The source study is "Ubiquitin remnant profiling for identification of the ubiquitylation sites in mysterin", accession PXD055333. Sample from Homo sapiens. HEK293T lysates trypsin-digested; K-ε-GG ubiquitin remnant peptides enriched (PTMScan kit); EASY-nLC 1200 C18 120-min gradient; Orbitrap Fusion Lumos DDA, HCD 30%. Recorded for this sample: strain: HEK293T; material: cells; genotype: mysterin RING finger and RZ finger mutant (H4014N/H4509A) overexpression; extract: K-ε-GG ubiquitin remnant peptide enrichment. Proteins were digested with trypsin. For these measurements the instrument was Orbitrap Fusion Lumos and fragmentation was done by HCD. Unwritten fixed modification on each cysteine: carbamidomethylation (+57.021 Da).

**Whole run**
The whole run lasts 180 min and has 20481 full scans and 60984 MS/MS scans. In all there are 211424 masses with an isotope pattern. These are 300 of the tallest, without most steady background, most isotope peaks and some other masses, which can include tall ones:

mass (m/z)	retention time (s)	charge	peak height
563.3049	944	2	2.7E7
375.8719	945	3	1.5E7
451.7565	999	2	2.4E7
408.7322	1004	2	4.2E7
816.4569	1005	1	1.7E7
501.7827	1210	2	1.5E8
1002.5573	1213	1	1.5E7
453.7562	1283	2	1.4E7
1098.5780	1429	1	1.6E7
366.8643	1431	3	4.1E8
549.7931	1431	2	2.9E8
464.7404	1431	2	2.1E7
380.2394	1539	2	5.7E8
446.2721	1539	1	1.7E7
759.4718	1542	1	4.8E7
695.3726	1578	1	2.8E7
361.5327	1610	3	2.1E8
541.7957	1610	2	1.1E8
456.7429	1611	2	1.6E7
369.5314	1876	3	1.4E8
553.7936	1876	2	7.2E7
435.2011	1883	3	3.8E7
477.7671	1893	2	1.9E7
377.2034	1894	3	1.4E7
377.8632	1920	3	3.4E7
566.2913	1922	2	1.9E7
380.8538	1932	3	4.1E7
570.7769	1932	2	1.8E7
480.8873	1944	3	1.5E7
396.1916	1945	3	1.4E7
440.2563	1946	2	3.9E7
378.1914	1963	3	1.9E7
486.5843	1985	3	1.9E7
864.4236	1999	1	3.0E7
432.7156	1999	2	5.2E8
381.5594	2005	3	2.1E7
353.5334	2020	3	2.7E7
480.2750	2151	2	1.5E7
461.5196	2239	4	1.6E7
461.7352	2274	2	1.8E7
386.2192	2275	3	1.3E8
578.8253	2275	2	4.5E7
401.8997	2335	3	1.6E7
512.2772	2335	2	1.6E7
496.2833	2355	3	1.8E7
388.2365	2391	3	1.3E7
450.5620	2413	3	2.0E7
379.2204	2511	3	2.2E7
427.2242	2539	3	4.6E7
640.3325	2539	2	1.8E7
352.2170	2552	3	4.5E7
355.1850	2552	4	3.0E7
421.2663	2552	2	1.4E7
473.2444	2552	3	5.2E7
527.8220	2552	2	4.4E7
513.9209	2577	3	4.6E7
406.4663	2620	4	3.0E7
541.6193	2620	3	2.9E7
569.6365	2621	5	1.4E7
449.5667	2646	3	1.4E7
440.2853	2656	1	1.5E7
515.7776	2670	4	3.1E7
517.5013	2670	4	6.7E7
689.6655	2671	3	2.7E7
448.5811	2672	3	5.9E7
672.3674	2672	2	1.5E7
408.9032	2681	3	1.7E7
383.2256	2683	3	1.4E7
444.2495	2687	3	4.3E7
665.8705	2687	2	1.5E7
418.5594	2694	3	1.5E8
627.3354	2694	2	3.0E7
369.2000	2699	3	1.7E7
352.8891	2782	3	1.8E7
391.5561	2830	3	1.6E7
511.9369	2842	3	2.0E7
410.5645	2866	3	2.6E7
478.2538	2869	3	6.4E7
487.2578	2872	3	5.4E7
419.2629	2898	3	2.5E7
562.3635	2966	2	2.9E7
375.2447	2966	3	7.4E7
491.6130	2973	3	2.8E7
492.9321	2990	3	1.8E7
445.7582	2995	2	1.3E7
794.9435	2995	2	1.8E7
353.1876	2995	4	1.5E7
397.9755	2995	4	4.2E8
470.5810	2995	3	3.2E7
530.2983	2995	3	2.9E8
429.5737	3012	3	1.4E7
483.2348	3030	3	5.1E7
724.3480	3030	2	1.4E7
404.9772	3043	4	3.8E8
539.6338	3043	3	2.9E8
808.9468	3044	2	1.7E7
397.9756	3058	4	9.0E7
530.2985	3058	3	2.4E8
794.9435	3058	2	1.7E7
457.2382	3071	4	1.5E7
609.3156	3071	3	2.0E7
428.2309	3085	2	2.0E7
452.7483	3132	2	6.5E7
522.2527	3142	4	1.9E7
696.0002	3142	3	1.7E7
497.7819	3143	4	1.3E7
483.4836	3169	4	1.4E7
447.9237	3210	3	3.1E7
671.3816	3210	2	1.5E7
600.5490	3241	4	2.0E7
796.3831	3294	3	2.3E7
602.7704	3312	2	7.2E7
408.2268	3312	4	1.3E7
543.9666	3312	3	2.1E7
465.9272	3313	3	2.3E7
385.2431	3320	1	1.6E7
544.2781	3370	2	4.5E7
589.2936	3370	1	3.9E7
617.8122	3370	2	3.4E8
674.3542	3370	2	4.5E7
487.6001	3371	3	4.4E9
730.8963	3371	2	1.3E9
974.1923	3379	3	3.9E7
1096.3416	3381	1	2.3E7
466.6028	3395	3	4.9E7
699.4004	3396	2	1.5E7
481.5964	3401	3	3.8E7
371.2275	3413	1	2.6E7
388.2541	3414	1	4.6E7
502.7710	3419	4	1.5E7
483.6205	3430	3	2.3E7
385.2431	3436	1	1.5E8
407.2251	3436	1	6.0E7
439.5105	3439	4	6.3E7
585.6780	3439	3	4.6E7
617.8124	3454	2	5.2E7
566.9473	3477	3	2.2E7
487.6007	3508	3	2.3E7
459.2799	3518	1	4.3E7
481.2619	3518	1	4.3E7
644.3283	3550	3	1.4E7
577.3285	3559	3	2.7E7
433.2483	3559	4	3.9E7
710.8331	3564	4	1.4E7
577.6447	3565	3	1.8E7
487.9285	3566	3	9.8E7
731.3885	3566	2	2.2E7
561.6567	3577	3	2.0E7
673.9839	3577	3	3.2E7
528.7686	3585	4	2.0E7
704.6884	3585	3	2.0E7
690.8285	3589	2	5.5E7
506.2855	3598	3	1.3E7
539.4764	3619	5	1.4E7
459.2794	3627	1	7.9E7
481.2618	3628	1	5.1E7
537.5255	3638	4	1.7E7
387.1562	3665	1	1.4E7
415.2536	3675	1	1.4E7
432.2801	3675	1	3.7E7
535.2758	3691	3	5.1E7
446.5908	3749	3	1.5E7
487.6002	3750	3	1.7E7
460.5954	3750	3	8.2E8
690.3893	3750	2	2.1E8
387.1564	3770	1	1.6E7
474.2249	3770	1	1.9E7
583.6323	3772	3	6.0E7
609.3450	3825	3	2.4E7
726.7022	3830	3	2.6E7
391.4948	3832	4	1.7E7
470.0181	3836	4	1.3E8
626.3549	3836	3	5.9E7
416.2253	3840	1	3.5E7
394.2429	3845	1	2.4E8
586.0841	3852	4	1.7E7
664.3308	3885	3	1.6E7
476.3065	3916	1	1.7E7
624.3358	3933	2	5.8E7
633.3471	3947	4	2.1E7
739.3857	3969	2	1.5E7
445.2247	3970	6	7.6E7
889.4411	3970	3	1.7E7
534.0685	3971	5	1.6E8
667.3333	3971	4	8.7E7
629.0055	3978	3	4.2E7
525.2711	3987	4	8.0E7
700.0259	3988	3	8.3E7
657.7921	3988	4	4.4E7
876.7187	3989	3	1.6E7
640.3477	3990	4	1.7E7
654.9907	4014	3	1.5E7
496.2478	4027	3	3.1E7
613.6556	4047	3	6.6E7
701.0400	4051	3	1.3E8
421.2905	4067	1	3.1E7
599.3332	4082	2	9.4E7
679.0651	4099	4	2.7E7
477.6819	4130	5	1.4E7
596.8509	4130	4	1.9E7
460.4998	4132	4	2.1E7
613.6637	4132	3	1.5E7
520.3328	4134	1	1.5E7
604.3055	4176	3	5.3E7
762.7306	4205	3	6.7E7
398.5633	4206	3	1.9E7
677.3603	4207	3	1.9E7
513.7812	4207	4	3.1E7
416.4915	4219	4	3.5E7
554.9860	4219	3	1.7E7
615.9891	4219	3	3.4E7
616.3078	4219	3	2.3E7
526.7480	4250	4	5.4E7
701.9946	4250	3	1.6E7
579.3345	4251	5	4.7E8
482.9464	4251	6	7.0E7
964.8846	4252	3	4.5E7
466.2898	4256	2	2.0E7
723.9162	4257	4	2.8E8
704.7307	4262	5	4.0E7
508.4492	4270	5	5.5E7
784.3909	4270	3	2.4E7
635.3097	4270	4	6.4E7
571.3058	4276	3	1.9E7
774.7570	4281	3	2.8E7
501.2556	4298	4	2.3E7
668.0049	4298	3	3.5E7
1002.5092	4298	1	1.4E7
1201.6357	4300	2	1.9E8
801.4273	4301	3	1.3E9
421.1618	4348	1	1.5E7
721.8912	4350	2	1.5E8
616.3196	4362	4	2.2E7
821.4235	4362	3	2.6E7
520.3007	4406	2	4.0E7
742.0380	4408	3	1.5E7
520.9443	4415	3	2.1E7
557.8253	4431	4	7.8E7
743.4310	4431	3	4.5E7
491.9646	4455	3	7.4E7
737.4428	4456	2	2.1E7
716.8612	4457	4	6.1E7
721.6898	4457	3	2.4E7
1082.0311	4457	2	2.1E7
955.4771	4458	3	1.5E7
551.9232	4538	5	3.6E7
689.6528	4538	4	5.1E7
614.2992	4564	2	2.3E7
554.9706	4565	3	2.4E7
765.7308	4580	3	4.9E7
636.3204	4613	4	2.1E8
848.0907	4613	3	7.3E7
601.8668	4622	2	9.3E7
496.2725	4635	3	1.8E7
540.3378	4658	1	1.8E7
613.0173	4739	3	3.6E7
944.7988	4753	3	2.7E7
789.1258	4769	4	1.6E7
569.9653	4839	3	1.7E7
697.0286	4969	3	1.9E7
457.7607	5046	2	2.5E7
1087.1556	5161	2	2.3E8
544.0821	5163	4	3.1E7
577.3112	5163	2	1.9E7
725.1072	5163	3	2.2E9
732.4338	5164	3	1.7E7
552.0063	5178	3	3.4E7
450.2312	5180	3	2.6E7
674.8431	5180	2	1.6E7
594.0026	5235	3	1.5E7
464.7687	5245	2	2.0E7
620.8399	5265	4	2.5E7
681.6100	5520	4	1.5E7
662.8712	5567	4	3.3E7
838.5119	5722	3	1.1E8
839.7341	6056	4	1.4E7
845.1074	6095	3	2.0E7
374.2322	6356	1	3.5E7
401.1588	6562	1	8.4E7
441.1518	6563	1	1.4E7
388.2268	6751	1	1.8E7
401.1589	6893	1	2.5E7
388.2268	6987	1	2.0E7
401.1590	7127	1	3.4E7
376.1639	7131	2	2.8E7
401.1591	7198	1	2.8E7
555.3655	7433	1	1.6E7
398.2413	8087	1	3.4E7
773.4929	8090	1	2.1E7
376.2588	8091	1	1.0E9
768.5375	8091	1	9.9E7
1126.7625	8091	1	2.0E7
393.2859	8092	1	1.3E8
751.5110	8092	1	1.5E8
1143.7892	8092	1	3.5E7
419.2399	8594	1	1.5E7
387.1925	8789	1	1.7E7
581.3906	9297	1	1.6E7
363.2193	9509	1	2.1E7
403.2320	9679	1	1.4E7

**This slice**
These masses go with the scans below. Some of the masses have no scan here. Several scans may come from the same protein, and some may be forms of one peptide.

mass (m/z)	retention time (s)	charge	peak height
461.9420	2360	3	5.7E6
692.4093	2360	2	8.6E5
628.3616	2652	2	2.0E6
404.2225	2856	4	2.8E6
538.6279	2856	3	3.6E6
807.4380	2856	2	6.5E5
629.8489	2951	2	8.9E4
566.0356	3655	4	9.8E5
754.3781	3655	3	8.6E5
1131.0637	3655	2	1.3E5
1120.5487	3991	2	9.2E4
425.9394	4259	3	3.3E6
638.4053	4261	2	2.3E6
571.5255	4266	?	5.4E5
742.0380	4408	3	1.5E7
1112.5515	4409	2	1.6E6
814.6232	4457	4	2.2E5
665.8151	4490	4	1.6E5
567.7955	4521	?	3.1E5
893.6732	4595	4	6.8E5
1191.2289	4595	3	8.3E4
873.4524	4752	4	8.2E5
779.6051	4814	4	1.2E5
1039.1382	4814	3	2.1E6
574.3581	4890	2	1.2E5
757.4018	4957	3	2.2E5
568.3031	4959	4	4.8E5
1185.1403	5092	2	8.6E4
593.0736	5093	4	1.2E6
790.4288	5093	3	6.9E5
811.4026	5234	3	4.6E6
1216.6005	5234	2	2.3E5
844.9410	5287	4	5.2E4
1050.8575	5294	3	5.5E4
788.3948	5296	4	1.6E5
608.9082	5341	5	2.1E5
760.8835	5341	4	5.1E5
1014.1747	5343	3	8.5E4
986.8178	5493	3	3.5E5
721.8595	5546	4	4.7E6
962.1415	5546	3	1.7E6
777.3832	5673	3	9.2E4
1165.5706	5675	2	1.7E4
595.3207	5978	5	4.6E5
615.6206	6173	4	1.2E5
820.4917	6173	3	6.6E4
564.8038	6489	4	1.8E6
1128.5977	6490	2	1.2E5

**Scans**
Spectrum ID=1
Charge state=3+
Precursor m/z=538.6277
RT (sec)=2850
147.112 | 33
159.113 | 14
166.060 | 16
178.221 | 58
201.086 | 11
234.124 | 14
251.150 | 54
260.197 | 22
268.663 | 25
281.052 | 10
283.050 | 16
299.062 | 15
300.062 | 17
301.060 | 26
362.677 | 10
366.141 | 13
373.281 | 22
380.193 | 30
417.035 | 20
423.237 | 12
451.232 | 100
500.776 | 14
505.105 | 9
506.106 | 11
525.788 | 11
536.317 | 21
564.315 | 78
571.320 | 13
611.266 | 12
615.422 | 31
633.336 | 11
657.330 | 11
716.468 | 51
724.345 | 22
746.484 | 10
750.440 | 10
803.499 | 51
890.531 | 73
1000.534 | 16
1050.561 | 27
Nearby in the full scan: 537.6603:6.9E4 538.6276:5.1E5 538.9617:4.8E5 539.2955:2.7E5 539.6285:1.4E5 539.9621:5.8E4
Peak identities: {"451.232": "b4", "564.315": "b5", "890.531": "y7", "251.150": "b2", "716.468": "y5", "803.499": "y6", "147.112": "y1", "615.422": "y4", "380.193": "b3", "1050.561": "y8", "724.345": "b6", "260.197": "y2", "373.281": "y3", "536.317": "a5", "423.237": "a4", "525.788": "y8^2+", "201.086": "EA internal", "362.677": "b6^2+"}
Proposed sequence: LHEAICSSTK[GG]LLK
Chance of being right: 99%

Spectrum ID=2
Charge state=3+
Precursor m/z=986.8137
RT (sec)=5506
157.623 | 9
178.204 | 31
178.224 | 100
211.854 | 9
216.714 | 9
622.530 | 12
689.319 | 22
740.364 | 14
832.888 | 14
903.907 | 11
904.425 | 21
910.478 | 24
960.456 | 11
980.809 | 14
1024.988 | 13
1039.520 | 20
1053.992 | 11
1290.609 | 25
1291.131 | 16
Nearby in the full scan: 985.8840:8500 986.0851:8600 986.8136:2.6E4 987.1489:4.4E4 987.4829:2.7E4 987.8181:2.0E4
Peak identities: {"910.478": "y8", "689.319": "b10^2+", "904.425": "y16-H2O^2+", "1039.520": "y9", "832.888": "b12^2+", "980.809": "precursor-H2O^3+", "740.364": "y6", "1024.988": "b16^2+", "960.456": "b15^2+", "903.907": "b14^2+"}
Proposed sequence: HK[GG]DAWRQPEDTWAALEGLSFSPFR
Chance of being right: 90%

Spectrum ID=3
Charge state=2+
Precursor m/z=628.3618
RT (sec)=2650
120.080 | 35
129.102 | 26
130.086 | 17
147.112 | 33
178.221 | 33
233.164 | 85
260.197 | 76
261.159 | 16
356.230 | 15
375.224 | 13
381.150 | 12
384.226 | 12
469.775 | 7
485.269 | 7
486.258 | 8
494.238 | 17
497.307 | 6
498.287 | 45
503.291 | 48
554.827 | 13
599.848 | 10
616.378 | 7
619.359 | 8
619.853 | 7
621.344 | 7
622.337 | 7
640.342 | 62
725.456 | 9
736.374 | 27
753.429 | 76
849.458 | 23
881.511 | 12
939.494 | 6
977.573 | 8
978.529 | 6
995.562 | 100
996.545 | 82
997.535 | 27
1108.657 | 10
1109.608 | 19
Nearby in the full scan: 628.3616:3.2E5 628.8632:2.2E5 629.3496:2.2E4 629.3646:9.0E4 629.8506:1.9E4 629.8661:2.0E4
Peak identities: {"995.562": "y7", "233.164": "a2", "260.197": "y2", "753.429": "b5", "640.342": "y5", "503.291": "b3", "498.287": "y7^2+", "120.080": "immonium F", "147.112": "y1", "129.102": "y1-H2O", "1109.608": "b8", "130.086": "y1-NH3", "494.238": "LHQD internal", "261.159": "b2", "356.230": "IK[GG] internal", "375.224": "y3", "554.827": "y8^2+", "881.511": "b6", "381.150": "HQD internal", "1108.657": "y8", "486.258": "y4-NH3", "619.359": "precursor-H2O^2+", "622.337": "y5-H2O", "485.269": "y4-H2O", "616.378": "b4", "619.853": "precursor-NH3^2+", "621.344": "K[GG]LHQ internal", "978.529": "b7-H2O"}
Proposed sequence: FIK[GG]LHQDLK
Chance of being right: 99%

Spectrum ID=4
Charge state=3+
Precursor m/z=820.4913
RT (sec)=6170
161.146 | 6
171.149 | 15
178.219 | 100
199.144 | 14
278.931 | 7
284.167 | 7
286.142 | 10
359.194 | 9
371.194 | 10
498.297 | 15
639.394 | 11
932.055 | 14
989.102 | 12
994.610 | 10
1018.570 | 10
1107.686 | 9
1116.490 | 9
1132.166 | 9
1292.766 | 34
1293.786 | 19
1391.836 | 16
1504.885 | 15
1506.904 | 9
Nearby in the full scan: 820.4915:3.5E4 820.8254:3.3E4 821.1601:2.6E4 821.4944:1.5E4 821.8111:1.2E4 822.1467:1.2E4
Peak identities: {"1292.766": "y10", "1391.836": "y11", "171.149": "a2", "932.055": "y16^2+", "199.144": "b2", "639.394": "y4", "371.194": "b4", "994.610": "y7", "286.142": "GDL internal", "1107.686": "y8", "359.194": "LSGT internal"}
Proposed sequence: VVGDLLSGTILVGQLELIIK[GG]HK
Chance of being right: 90%

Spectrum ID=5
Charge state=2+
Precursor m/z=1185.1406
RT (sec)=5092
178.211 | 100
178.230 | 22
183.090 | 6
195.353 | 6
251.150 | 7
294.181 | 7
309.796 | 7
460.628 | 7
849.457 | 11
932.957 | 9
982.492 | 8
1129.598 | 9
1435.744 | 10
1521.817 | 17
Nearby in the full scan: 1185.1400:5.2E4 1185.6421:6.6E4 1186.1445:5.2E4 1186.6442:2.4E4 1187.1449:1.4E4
Peak identities: {"849.457": "b6", "1435.744": "b12", "251.150": "b2", "294.181": "y2"}
Proposed sequence: LHQDLK[GG]SGEVTLAEIDVIFK
Chance of being right: 60%

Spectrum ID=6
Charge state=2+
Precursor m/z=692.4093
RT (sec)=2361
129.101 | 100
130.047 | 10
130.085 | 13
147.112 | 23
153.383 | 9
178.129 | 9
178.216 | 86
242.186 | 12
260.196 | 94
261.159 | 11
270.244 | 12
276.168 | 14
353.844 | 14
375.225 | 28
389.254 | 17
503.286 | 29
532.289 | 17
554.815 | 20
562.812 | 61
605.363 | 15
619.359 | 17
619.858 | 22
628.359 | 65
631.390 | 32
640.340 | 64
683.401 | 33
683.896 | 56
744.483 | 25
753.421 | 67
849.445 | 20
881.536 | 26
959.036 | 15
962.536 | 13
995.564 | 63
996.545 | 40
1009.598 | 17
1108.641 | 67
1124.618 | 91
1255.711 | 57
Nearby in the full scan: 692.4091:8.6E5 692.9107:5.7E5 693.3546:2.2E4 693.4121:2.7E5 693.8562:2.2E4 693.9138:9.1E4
Compared with scan 3, this peptide measures about 128.10 Da heavier. Shared peaks include that scan's y1, y2, y3, y5, y7 and y8. Shifted by that mass: scan 3's b2 to 389.254 (b3 here), b3 to 631.390 (b4 here), b4 to 744.483 (b5 here), b5 to 881.536 (b6 here), b6 to 1009.598 (b7 here).
Peak identities: {"129.101": "y1-H2O", "260.196": "y2", "1124.618": "b8", "753.421": "y6", "1108.641": "y8", "628.359": "y9^2+", "640.340": "y5", "995.564": "y7", "562.812": "b8^2+", "1255.711": "y9", "683.896": "precursor-NH3^2+", "683.401": "precursor-H2O^2+", "631.390": "b4", "503.286": "y4", "375.225": "y3", "881.536": "b6", "744.483": "b5", "147.112": "y1", "619.858": "y9-NH3^2+", "619.359": "b9^2+", "389.254": "b3", "1009.598": "b7", "276.168": "b2", "130.085": "y1-NH3", "242.186": "y2-H2O", "261.159": "FI internal"}
Proposed sequence: KFIK[GG]LHQDLK
Chance of being right: 99%

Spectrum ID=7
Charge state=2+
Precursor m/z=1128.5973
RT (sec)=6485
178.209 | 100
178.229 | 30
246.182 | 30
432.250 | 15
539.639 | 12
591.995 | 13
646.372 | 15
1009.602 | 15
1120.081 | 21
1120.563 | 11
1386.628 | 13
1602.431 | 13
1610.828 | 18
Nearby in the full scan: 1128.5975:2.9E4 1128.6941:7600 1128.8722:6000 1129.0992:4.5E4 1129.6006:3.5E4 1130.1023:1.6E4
Peak identities: {"246.182": "y2", "1120.081": "precursor-NH3^2+", "1610.828": "b13", "646.372": "y6", "432.250": "y4", "1009.602": "y9"}
Proposed sequence: TADNFN[Deamidated]DILK[GG]HLLTLADVK
Chance of being right: 30%
Other candidates: TADN[Deamidated]FNDILK[GG]HLLTLADVK (25%)

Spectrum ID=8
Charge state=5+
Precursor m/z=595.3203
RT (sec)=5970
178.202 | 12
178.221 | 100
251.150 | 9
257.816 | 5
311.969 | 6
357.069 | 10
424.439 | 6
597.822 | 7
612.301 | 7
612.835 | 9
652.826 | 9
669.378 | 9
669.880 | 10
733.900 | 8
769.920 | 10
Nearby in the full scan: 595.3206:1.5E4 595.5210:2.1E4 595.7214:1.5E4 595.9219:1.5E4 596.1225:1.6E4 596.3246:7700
Peak identities: {"669.880": "y11^2+ isotope", "612.835": "y10^2+", "251.150": "b2", "652.826": "b11-H2O^2+", "669.378": "y11^2+", "733.900": "y12^2+"}
Proposed sequence: LHQDLK[GG]SGEVTLAEIDVIFKDFVNK
Chance of being right: 55%

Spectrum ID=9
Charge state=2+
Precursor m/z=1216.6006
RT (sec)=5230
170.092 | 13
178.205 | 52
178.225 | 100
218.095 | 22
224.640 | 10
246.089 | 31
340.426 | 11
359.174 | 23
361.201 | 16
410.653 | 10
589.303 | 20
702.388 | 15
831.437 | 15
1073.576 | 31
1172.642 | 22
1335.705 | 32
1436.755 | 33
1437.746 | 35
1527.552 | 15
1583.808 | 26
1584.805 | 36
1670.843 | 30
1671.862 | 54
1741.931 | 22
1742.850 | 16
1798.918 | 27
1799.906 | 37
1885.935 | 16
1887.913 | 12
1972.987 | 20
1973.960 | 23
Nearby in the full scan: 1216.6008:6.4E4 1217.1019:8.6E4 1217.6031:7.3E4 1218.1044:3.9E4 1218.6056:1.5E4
Peak identities: {"1584.805": "y11 isotope", "1436.755": "y10", "1335.705": "y9", "246.089": "b2", "1073.576": "y7", "1670.843": "y12", "1798.918": "y14", "1583.808": "y11", "359.174": "b3", "1172.642": "y8", "218.095": "a2", "589.303": "y4", "1972.987": "y16", "1885.935": "y15", "361.201": "y2", "831.437": "y6", "702.388": "y5"}
Proposed sequence: NMLTSSGASFTYVK[GG]EIEVWR
Chance of being right: 99%

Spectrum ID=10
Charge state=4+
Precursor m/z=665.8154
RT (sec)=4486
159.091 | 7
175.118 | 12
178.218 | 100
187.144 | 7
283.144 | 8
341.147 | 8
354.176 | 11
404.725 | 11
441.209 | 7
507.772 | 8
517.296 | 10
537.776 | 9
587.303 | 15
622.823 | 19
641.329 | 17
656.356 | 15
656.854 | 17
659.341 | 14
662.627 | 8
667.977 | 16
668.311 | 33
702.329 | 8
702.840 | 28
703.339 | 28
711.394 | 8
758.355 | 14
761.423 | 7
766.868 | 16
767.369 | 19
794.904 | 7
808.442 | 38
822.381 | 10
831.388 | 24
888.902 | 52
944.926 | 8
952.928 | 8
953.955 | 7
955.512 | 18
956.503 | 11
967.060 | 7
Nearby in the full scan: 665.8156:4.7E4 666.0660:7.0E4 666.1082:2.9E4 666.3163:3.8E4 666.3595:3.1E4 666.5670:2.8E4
Peak identities: {"888.902": "y14^2+", "668.311": "y16^3+ isotope", "703.339": "y11^2+ isotope", "702.840": "y11^2+", "831.388": "y13^2+", "767.369": "y12^2+ isotope", "622.823": "y10^2+", "641.329": "b5-H2O", "766.868": "y12^2+", "667.977": "y16^3+", "587.303": "y9^2+", "659.341": "b5", "758.355": "y12-NH3^2+", "175.118": "y1", "354.176": "b2-H2O", "822.381": "y13-H2O^2+", "517.296": "y3", "537.776": "y8^2+", "952.928": "y15^2+", "341.147": "PQD internal", "159.091": "immonium W", "441.209": "b3-H2O"}
Proposed sequence: EK[GG]SLSPQDEQCAVEEALDWRR
Chance of being right: 99%

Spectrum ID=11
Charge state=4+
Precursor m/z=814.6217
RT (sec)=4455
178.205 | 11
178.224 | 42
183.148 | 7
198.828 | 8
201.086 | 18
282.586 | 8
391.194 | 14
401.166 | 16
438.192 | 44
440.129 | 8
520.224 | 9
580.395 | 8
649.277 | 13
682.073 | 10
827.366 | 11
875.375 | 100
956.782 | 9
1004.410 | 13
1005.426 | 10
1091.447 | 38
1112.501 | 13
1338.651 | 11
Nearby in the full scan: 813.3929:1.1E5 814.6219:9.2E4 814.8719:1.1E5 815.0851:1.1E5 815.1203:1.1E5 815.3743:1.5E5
Peak identities: {"875.375": "y7", "438.192": "y7^2+", "1091.447": "y9", "201.086": "b2", "401.166": "b4", "391.194": "y3", "649.277": "y5", "1004.410": "y8", "827.366": "b8"}
Proposed sequence: EAAEPLSEPK[GG]EDQEAAELLSEPEEESER
Chance of being right: 90%

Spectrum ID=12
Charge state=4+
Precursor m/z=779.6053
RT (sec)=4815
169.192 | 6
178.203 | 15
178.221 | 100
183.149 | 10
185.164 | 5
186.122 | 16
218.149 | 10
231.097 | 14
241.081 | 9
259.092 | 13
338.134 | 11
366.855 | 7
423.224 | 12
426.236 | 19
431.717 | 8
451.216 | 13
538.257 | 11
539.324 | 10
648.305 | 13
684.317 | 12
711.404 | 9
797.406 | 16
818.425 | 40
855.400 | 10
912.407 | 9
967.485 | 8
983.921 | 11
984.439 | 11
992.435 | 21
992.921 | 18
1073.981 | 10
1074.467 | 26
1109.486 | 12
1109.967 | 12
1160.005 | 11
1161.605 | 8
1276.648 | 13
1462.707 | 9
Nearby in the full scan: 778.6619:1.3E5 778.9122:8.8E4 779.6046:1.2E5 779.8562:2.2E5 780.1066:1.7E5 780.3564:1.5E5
Peak identities: {"818.425": "y8", "992.435": "y16^2+", "426.236": "PLSQ internal", "797.406": "b7", "231.097": "a2", "259.092": "b2", "451.216": "b4-H2O", "1276.648": "y11", "1109.486": "y18^2+", "684.317": "b6", "538.257": "b5-H2O", "1160.005": "y19^2+", "983.921": "y16-NH3^2+", "338.134": "b3-H2O", "218.149": "y2", "1073.981": "y17^2+", "855.400": "y14^2+", "912.407": "y15^2+", "241.081": "b2-H2O", "1462.707": "y12", "1161.605": "y10"}
Proposed sequence: EEPLSQITAYCNSCWDTK[GG]GLEDSVAK
Chance of being right: 99%

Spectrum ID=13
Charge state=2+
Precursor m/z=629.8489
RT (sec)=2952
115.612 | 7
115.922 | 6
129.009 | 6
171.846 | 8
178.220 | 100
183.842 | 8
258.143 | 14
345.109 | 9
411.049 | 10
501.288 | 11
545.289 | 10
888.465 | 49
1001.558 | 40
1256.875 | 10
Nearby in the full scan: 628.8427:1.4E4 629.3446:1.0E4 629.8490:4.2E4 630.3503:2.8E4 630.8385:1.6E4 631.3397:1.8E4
Peak identities: {"888.465": "y6", "1001.558": "y7", "258.143": "b3", "501.288": "y7^2+", "545.289": "y4"}
Proposed sequence: SAVITK[GG]SWPR
Chance of being right: 75%

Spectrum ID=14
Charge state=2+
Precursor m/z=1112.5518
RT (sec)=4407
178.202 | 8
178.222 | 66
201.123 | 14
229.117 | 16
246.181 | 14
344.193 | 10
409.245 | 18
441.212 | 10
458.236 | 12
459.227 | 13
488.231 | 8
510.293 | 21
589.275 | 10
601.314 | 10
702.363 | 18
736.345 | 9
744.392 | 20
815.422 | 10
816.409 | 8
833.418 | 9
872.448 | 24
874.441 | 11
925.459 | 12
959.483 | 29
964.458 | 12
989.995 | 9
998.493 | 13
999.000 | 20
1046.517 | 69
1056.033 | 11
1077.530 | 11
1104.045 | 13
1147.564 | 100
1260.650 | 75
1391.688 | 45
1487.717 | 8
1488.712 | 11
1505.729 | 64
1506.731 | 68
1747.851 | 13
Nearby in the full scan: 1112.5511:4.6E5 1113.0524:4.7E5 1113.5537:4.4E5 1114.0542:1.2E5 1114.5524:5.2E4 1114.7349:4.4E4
Peak identities: {"1147.564": "y11", "1260.650": "y12", "1046.517": "y10", "1506.731": "y14 isotope", "1505.729": "y14", "1391.688": "y13", "959.483": "y9", "872.448": "y8", "510.293": "y4", "999.000": "y17^2+ isotope", "744.392": "y6", "409.245": "y3", "229.117": "b2", "201.123": "a2", "246.181": "y2", "1104.045": "precursor-NH3^2+", "1747.851": "y15", "998.493": "y17^2+", "459.227": "b4-H2O", "964.458": "b7", "458.236": "TK[GG]N internal", "1488.712": "y14-NH3", "1077.530": "b8", "874.441": "y15^2+", "815.422": "y7", "589.275": "TK[GG]NM internal", "601.314": "K[GG]NML internal", "344.193": "TK[GG] internal", "833.418": "b6", "1487.717": "y14-H2O", "488.231": "K[GG]NM internal"}
Proposed sequence: EVFTK[GG]NMLTSSGASFTYVK
Chance of being right: 99%

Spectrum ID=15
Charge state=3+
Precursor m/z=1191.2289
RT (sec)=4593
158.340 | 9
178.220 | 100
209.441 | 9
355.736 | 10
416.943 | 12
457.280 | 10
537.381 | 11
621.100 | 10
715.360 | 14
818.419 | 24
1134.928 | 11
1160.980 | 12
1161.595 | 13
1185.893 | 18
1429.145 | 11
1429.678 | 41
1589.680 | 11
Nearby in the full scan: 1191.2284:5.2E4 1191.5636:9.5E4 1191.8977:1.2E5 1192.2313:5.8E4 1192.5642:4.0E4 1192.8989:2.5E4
Peak identities: {"818.419": "y8", "715.360": "b5", "1161.595": "y10", "1429.145": "y24^2+", "457.280": "b3"}
Proposed sequence: LTK[GG]EEPLSQITAYCNSCWDTK[GG]GLEDSVAK
Chance of being right: 35%

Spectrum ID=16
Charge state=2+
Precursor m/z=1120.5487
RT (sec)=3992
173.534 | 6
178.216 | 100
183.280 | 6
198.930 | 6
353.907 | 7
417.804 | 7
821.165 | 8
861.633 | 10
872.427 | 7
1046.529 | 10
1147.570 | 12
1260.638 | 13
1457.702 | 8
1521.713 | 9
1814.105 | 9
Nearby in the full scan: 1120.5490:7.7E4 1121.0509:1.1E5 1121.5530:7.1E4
Relative to scan 14, the neutral mass is about 15.99 Da heavier. The peaks in common include scan 14's y10, y11 and y12. Moved by the same mass: scan 14's y14 to 1521.713.
Peak identities: {"1260.638": "y12", "1147.570": "y11", "1046.529": "y10", "1521.713": "y14"}
Proposed sequence: EVFTK[GG]NM[Oxidation]LTSSGASFTYVK
Chance of being right: 60%

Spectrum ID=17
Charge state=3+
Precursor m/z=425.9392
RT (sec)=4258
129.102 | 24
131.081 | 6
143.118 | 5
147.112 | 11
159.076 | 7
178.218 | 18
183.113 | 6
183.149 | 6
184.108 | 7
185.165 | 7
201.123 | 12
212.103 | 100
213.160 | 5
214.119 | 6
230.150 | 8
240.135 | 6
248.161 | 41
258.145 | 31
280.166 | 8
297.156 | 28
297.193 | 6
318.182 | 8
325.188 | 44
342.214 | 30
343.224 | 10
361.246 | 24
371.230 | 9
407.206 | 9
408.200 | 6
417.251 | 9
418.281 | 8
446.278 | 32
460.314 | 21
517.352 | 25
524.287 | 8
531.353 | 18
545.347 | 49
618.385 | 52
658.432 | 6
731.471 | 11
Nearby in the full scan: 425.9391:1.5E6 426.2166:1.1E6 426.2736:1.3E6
Peak identities: {"618.385": "y6", "545.347": "b5", "248.161": "y2", "446.278": "b4", "258.145": "SAV internal", "517.352": "a5", "361.246": "y3", "129.102": "y1-H2O", "460.314": "y4", "531.353": "y5", "147.112": "y1", "731.471": "y7", "417.251": "FGIV internal", "371.230": "VLSA internal", "418.281": "a4", "230.150": "y2-H2O", "318.182": "FGI internal", "658.432": "b6", "240.135": "SAV-H2O internal"}
Proposed sequence: KFGIVLSAVITK
Chance of being right: 99%

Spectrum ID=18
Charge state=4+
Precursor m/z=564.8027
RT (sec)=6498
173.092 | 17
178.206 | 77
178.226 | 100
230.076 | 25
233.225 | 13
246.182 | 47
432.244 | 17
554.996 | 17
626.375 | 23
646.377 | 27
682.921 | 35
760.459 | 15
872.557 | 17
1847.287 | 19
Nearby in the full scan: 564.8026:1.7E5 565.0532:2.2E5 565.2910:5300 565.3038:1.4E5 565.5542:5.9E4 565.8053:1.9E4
Peak identities: {"246.182": "y2", "682.921": "y11^2+", "646.377": "y6", "230.076": "ND internal", "626.375": "y10^2+", "432.244": "y4", "173.092": "b2"}
Proposed sequence: TADN[Deamidated]FNDILK[GG]HLLTLADVK
Chance of being right: 45%
Other candidates: TADNFN[Deamidated]DILK[GG]HLLTLADVK (45%)

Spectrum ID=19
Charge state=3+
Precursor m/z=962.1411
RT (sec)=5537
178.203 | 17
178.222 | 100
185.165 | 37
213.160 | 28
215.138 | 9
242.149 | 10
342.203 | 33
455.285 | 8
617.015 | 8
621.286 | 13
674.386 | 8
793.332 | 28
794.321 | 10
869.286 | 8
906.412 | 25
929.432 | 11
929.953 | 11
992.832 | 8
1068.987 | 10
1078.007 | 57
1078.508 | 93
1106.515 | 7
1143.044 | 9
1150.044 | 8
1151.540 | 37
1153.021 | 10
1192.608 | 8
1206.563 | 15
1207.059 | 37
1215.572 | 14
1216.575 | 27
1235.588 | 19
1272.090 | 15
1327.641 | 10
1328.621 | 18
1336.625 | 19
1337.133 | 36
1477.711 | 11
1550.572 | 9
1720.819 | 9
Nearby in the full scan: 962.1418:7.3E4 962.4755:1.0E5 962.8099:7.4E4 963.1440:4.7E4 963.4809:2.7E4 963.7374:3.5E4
Peak identities: {"1078.508": "y17^2+ isotope", "1078.007": "y17^2+", "185.165": "a2", "1151.540": "y18^2+", "1207.059": "y19-NH3^2+", "1337.133": "y21^2+ isotope", "342.203": "b3", "213.160": "b2", "793.332": "y6", "906.412": "y7", "1235.588": "y10", "1336.625": "y21^2+", "1272.090": "y20^2+", "1206.563": "y19-H2O^2+", "1215.572": "y19^2+", "621.286": "y4", "1477.711": "y11", "929.432": "y14^2+", "242.149": "IQ internal", "1327.641": "y21-H2O^2+", "1068.987": "y17-H2O^2+", "1720.819": "y13", "1143.044": "y18-NH3^2+", "455.285": "b4", "1106.515": "y9"}
Proposed sequence: LVEIQFPAEHGWK[GG]ESLLGDMEWR
Chance of being right: 99%

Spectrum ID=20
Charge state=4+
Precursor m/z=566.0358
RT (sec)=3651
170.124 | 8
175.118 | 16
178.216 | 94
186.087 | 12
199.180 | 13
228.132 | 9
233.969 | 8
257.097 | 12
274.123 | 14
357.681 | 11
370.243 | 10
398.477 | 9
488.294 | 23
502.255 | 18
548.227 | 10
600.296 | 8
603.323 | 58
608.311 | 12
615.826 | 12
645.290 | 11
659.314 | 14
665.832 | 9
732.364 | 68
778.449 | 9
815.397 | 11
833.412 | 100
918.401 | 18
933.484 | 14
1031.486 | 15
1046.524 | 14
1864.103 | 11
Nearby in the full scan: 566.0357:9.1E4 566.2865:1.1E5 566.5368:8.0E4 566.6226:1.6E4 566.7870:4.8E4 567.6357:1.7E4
Peak identities: {"833.412": "y6", "732.364": "y5", "603.323": "y4", "488.294": "y3", "918.401": "b7", "175.118": "y1", "1031.486": "b8", "1046.524": "y8", "274.123": "b2", "186.087": "AN internal", "608.311": "b10^2+", "615.826": "y10^2+", "815.397": "y6-H2O", "357.681": "y5-H2O^2+", "600.296": "DEK[GG]I internal"}
Proposed sequence: LCGTDEK[GG]ILANVTEDAK[GG]R
Chance of being right: 75%

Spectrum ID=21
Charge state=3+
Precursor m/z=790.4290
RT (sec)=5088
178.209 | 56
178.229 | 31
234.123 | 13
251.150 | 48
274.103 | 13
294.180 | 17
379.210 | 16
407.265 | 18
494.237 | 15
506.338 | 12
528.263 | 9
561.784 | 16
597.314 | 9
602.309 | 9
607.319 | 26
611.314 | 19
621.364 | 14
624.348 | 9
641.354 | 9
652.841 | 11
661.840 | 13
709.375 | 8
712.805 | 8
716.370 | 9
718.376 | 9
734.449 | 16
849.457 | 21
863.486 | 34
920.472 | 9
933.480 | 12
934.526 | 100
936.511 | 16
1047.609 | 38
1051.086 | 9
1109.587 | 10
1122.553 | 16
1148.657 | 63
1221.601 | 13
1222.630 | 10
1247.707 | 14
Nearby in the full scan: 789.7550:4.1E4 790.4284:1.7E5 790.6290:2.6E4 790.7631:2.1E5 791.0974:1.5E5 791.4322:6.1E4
Peak identities: {"934.526": "y8", "1148.657": "y10", "251.150": "b2", "1047.609": "y9", "863.486": "y7", "607.319": "b5", "849.457": "b6", "611.314": "b10^2+", "407.265": "y3", "294.180": "y2", "1122.553": "b9", "734.449": "y6", "561.784": "b9^2+", "379.210": "b3", "494.237": "b4", "621.364": "y5", "661.840": "b11^2+", "274.103": "SGE internal", "506.338": "y4", "652.841": "b11-H2O^2+", "602.309": "b10-H2O^2+", "718.376": "b12^2+", "709.375": "b12-H2O^2+"}
Proposed sequence: LHQDLK[GG]SGEVTLAEIDVIFK
Chance of being right: 99%

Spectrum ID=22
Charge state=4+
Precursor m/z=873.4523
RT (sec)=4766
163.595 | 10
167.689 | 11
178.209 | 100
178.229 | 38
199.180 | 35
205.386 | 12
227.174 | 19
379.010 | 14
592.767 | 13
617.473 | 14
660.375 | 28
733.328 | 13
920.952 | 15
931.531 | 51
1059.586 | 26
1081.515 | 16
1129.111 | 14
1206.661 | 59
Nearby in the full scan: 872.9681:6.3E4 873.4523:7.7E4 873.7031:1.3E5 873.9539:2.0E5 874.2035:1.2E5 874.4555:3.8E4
Peak identities: {"1206.661": "y10", "931.531": "y8", "199.180": "a2", "660.375": "y5", "1059.586": "y9", "227.174": "b2"}
Proposed sequence: LLSLVDSAGQRDETGNNSVQTVFQGTLAATK[GG]R
Chance of being right: 60%

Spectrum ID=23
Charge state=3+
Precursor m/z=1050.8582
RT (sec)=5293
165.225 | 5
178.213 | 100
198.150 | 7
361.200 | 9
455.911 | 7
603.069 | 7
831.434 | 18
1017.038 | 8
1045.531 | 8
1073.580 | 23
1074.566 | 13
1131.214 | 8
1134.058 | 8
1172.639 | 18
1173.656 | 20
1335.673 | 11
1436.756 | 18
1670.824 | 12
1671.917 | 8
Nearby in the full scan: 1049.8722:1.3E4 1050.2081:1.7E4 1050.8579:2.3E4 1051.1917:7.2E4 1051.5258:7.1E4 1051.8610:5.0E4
Peak identities: {"1073.580": "y7", "831.434": "y6", "1172.639": "y8", "1436.756": "y10", "1670.824": "y12", "361.200": "y2"}
Proposed sequence: EVFTK[GG]NMLTSSGASFTYVK[GG]EIEVWR
Chance of being right: 35%

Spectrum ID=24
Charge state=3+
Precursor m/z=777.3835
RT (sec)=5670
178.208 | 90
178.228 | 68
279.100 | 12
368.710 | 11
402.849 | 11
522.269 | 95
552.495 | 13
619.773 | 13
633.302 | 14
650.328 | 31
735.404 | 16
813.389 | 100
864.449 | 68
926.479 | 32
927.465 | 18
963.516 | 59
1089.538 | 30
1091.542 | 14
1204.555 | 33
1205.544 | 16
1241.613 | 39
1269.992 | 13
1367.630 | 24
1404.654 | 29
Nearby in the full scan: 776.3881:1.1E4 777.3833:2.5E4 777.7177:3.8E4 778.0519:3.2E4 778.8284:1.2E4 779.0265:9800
Peak identities: {"813.389": "y6", "522.269": "y4", "864.449": "b7", "963.516": "b8", "1241.613": "b10", "1204.555": "y9", "926.479": "y7", "650.328": "y5", "1089.538": "y8", "1367.630": "y10", "735.404": "b6", "633.302": "y5-NH3", "279.100": "YD internal"}
Proposed sequence: HILELEEVYDYLYQPSYR
Chance of being right: 99%

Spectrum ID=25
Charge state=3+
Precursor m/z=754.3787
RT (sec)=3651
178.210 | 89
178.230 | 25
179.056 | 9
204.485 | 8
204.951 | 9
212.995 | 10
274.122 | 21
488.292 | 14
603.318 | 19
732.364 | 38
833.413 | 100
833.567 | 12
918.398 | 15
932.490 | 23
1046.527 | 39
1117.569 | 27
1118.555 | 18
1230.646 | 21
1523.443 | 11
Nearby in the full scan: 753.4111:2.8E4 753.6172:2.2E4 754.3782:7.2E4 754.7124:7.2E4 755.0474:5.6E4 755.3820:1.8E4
Peak identities: {"833.413": "y6", "1046.527": "y8", "732.364": "y5", "1117.569": "y9", "932.490": "y7", "1230.646": "y10", "274.122": "b2", "603.318": "y4", "918.398": "b7", "488.292": "y3"}
Proposed sequence: LCGTDEK[GG]ILANVTEDAK[GG]R
Chance of being right: 90%

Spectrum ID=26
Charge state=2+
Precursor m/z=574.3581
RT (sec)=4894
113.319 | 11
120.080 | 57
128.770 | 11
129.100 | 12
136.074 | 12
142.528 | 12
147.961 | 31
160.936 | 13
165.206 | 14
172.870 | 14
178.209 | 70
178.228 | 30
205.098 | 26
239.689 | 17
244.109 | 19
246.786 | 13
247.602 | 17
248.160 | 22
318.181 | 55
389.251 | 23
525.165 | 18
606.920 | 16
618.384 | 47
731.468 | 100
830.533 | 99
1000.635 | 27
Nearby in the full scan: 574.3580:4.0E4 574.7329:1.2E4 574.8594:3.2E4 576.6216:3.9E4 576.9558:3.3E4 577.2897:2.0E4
Relative to scan 17, the neutral mass is about 128.09 Da lighter. The peaks in common include scan 17's y2, y6 and y7. Moved by the same mass: scan 17's b4 to 318.181 (b3 here).
Peak identities: {"731.468": "y7", "830.533": "y8", "120.080": "immonium F", "318.181": "b3", "618.384": "y6", "1000.635": "y10", "205.098": "b2", "248.160": "y2"}
Proposed sequence: FGIVLSAVITK
Chance of being right: 99%

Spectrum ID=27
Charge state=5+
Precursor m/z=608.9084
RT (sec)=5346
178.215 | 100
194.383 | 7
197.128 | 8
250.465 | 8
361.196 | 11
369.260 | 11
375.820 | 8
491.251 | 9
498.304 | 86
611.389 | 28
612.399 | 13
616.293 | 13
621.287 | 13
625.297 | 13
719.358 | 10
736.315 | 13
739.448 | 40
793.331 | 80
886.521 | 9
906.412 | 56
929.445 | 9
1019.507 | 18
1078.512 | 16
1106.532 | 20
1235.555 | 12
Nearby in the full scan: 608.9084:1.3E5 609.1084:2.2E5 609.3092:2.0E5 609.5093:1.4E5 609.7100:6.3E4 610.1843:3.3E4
Relative to scan 19, the neutral mass is about 156.10 Da heavier. The peaks in common include scan 19's y4, y6, y7, y9 and y14^2+. Moved by the same mass: that scan's b2 to 369.260 (b3 here), b3 to 498.304 (b4 here), b4 to 611.389 (b5 here).
Peak identities: {"498.304": "b4", "793.331": "y6", "906.412": "y7", "739.448": "b6", "611.389": "b5", "1106.532": "y9", "1019.507": "y8", "736.315": "y5", "621.287": "y4", "1235.555": "y10", "361.196": "y2", "369.260": "b3", "886.521": "b7", "929.445": "y14^2+"}
Proposed sequence: RLVEIQFPAEHGWK[GG]ESLLGDMEWR
Chance of being right: 99%

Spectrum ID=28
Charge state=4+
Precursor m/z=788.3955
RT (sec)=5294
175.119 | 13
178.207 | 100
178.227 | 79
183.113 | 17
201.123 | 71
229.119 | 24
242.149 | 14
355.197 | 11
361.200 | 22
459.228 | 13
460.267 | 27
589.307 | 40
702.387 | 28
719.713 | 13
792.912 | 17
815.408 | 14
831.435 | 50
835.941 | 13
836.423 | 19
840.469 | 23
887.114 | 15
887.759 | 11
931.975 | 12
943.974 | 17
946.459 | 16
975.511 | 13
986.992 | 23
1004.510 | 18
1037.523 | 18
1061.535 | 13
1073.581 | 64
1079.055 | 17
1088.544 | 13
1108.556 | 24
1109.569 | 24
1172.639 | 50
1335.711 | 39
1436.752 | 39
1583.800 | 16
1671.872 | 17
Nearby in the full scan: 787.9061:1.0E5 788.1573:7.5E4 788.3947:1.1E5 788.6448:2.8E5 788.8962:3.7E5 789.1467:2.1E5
Relative to scan 9, this peptide measures about 718.37 Da heavier. Shared peaks include that scan's y4, y5, y6, y7, y8, y9, y10 and y11.
Peak identities: {"201.123": "a2", "1073.581": "y7", "1172.639": "y8", "831.435": "y6", "589.307": "y4", "1436.752": "y10", "1335.711": "y9", "702.387": "y5", "460.267": "y3", "229.119": "b2", "986.992": "y16^2+", "361.200": "y2", "1037.523": "y17^2+", "1583.800": "y11", "946.459": "b7-H2O", "815.408": "b6-H2O", "175.119": "y1", "835.941": "y12^2+", "459.228": "b4-H2O"}
Proposed sequence: EVFTK[GG]NMLTSSGASFTYVK[GG]EIEVWR
Chance of being right: 90%

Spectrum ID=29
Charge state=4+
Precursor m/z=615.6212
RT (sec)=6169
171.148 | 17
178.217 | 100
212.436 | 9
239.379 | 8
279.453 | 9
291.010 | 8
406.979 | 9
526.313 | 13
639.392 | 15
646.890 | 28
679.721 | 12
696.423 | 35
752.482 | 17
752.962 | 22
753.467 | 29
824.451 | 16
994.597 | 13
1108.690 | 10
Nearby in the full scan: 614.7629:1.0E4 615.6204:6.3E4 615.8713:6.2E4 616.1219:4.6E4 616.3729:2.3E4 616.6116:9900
Peak identities: {"696.423": "y11^2+", "753.467": "y12^2+ isotope", "646.890": "y10^2+", "752.962": "y12^2+", "752.482": "y5", "171.148": "a2", "824.451": "b9-H2O", "639.392": "y4", "994.597": "y7", "526.313": "y3"}
Proposed sequence: VVGDLLSGTILVGQLELIIK[GG]HK
Chance of being right: 90%

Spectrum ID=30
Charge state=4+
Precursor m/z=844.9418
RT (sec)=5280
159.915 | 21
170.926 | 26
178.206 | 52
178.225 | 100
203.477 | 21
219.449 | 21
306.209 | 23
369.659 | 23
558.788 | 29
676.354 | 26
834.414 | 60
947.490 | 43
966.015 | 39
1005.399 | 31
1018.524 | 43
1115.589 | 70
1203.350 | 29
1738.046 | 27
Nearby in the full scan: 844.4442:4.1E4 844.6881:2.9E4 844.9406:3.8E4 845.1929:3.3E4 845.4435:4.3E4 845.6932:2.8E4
Peak identities: {"1115.589": "y10", "834.414": "y7", "1018.524": "y9", "947.490": "y8", "676.354": "y5"}
Proposed sequence: LHEAICSSTK[GG]LLK[GG]FYELPALSAEIVCR
Chance of being right: 35%

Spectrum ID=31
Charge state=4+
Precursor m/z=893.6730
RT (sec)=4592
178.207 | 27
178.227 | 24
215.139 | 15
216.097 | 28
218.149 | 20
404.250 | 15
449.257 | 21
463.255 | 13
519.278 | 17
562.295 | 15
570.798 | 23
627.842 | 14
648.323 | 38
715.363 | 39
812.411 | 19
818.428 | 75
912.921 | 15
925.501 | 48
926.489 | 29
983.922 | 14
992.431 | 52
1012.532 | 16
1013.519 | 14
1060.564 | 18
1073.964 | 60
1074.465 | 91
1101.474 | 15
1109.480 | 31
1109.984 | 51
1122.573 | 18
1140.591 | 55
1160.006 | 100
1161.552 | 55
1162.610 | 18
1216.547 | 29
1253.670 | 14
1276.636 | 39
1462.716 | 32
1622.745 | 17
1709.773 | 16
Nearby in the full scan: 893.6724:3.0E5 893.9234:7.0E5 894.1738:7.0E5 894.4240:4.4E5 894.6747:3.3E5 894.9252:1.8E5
Against scan 12, the neutral mass is about 456.27 Da heavier. The peaks in common include scan 12's y2, y8, y11, y12, y16^2+, y17^2+, y18^2+ and y19^2+. Shifted by that mass: scan 12's b2 to 715.363 (b5 here), b6 to 1140.591 (b9 here), b7 to 1253.670 (b10 here).
Peak identities: {"1160.006": "y19^2+", "1074.465": "y17^2+ isotope", "818.428": "y8", "1073.964": "y17^2+", "1140.591": "b9", "992.431": "y16^2+", "1109.984": "y18^2+ isotope", "925.501": "b7", "1276.636": "y11", "715.363": "b5", "648.323": "y6", "1462.716": "y12", "1109.480": "y18^2+", "1216.547": "y20^2+", "216.097": "SQ internal", "570.798": "b9^2+", "218.149": "y2", "812.411": "b6", "1122.573": "b9-H2O", "1060.564": "y9", "1622.745": "y13", "519.278": "y5", "1012.532": "b8", "1709.773": "y14", "404.250": "y4", "215.139": "b2", "983.922": "y16-NH3^2+", "1253.670": "b10", "463.255": "b7^2+"}
Proposed sequence: LTK[GG]EEPLSQITAYCNSCWDTK[GG]GLEDSVAK
Chance of being right: 60%

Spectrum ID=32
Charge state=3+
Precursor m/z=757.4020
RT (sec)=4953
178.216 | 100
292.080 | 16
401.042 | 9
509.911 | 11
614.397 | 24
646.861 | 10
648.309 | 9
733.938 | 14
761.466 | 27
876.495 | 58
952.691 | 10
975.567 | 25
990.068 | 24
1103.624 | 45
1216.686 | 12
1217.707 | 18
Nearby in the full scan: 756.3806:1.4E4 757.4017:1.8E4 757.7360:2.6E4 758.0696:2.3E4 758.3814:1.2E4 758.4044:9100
Peak identities: {"876.495": "y8", "1103.624": "y10", "761.466": "y7", "975.567": "y9", "990.068": "y17^2+", "614.397": "y6", "292.080": "b2", "733.938": "y13^2+", "1216.686": "y11", "648.309": "b10^2+"}
Proposed sequence: MCGNVK[GG]HLIQVDFGVLAVR
Chance of being right: 90%

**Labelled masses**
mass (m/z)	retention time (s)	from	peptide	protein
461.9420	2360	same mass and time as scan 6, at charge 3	KFIK[GG]LHQDLK	RNF213
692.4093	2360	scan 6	KFIK[GG]LHQDLK	RNF213
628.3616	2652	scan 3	FIK[GG]LHQDLK	RNF213
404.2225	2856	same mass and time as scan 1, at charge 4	LHEAICSSTK[GG]LLK	RNF213
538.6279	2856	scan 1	LHEAICSSTK[GG]LLK	RNF213
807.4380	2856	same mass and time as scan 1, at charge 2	LHEAICSSTK[GG]LLK	RNF213
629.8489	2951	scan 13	SAVITK[GG]SWPR (uncertain)	RNF213, if the peptide is right
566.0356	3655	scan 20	LCGTDEK[GG]ILANVTEDAK[GG]R (uncertain)	RNF213, if the peptide is right
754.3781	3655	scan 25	LCGTDEK[GG]ILANVTEDAK[GG]R	RNF213
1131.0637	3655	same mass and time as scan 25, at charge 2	LCGTDEK[GG]ILANVTEDAK[GG]R	RNF213
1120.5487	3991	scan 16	EVFTK[GG]NM[Oxidation]LTSSGASFTYVK (uncertain)	RNF213, if the peptide is right
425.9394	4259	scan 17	KFGIVLSAVITK	RNF213
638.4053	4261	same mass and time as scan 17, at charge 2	KFGIVLSAVITK	RNF213
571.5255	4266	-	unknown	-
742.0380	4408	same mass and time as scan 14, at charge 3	EVFTK[GG]NMLTSSGASFTYVK	RNF213
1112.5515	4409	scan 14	EVFTK[GG]NMLTSSGASFTYVK	RNF213
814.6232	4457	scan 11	EAAEPLSEPK[GG]EDQEAAELLSEPEEESER	RNF213
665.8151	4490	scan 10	EK[GG]SLSPQDEQCAVEEALDWRR	RNF213
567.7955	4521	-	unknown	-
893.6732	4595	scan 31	LTK[GG]EEPLSQITAYCNSCWDTK[GG]GLEDSVAK (uncertain)	RNF213, if the peptide is right
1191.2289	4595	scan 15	LTK[GG]EEPLSQITAYCNSCWDTK[GG]GLEDSVAK (only a guess)	RNF213, if the peptide is right
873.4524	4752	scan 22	LLSLVDSAGQRDETGNNSVQTVFQGTLAATK[GG]R (uncertain)	RNF213, if the peptide is right
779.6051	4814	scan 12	EEPLSQITAYCNSCWDTK[GG]GLEDSVAK	RNF213
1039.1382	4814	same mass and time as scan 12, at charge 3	EEPLSQITAYCNSCWDTK[GG]GLEDSVAK	RNF213
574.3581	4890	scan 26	FGIVLSAVITK	RNF213
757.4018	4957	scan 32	MCGNVK[GG]HLIQVDFGVLAVR	RNF213
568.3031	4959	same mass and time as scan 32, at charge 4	MCGNVK[GG]HLIQVDFGVLAVR	RNF213
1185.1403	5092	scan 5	LHQDLK[GG]SGEVTLAEIDVIFK (uncertain)	RNF213, if the peptide is right
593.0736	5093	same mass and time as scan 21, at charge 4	LHQDLK[GG]SGEVTLAEIDVIFK	RNF213
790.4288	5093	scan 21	LHQDLK[GG]SGEVTLAEIDVIFK	RNF213
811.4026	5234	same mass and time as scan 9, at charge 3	NMLTSSGASFTYVK[GG]EIEVWR	RNF213
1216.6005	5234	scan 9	NMLTSSGASFTYVK[GG]EIEVWR	RNF213
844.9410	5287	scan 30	LHEAICSSTK[GG]LLK[GG]FYELPALSAEIVCR (only a guess)	RNF213, if the peptide is right
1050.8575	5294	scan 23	EVFTK[GG]NMLTSSGASFTYVK[GG]EIEVWR (only a guess)	RNF213, if the peptide is right
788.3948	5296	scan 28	EVFTK[GG]NMLTSSGASFTYVK[GG]EIEVWR	RNF213
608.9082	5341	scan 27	RLVEIQFPAEHGWK[GG]ESLLGDMEWR	RNF213
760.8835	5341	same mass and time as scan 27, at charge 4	RLVEIQFPAEHGWK[GG]ESLLGDMEWR	RNF213
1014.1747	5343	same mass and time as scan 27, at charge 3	RLVEIQFPAEHGWK[GG]ESLLGDMEWR	RNF213
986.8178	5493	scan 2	HK[GG]DAWRQPEDTWAALEGLSFSPFR	RNF213
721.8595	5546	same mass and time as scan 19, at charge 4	LVEIQFPAEHGWK[GG]ESLLGDMEWR	RNF213
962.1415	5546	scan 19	LVEIQFPAEHGWK[GG]ESLLGDMEWR	RNF213
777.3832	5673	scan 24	HILELEEVYDYLYQPSYR	RNF213
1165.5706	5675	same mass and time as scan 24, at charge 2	HILELEEVYDYLYQPSYR	RNF213
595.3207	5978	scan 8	LHQDLK[GG]SGEVTLAEIDVIFKDFVNK (uncertain)	RNF213, if the peptide is right
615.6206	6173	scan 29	VVGDLLSGTILVGQLELIIK[GG]HK	RNF213
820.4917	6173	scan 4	VVGDLLSGTILVGQLELIIK[GG]HK	RNF213
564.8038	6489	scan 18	TADN[Deamidated]FNDILK[GG]HLLTLADVK (uncertain)	RNF213
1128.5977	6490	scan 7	TADNFN[Deamidated]DILK[GG]HLLTLADVK (only a guess)	RNF213, if the peptide is right

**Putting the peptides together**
- Scans 1, 2, 3, 4, 6, 9, 10, 11, 12, 14, 17, 18, 19, 21, 24, 25, 26, 27, 28, 29 and 32: 20 peptides of E3 ubiquitin-protein ligase RNF213 (RNF213, Q63HN8). These scans cover residues 708-731, 851-863, 916-964, 968-993, 1024-1035, 1040-1058, 1063-1080, 1092-1113, 1124-1144, 1163-1181 and 1239-1308 of its 5207 residues. Scans 5, 7, 8, 13, 15, 16, 20, 22, 23, 30 and 31 may belong here too.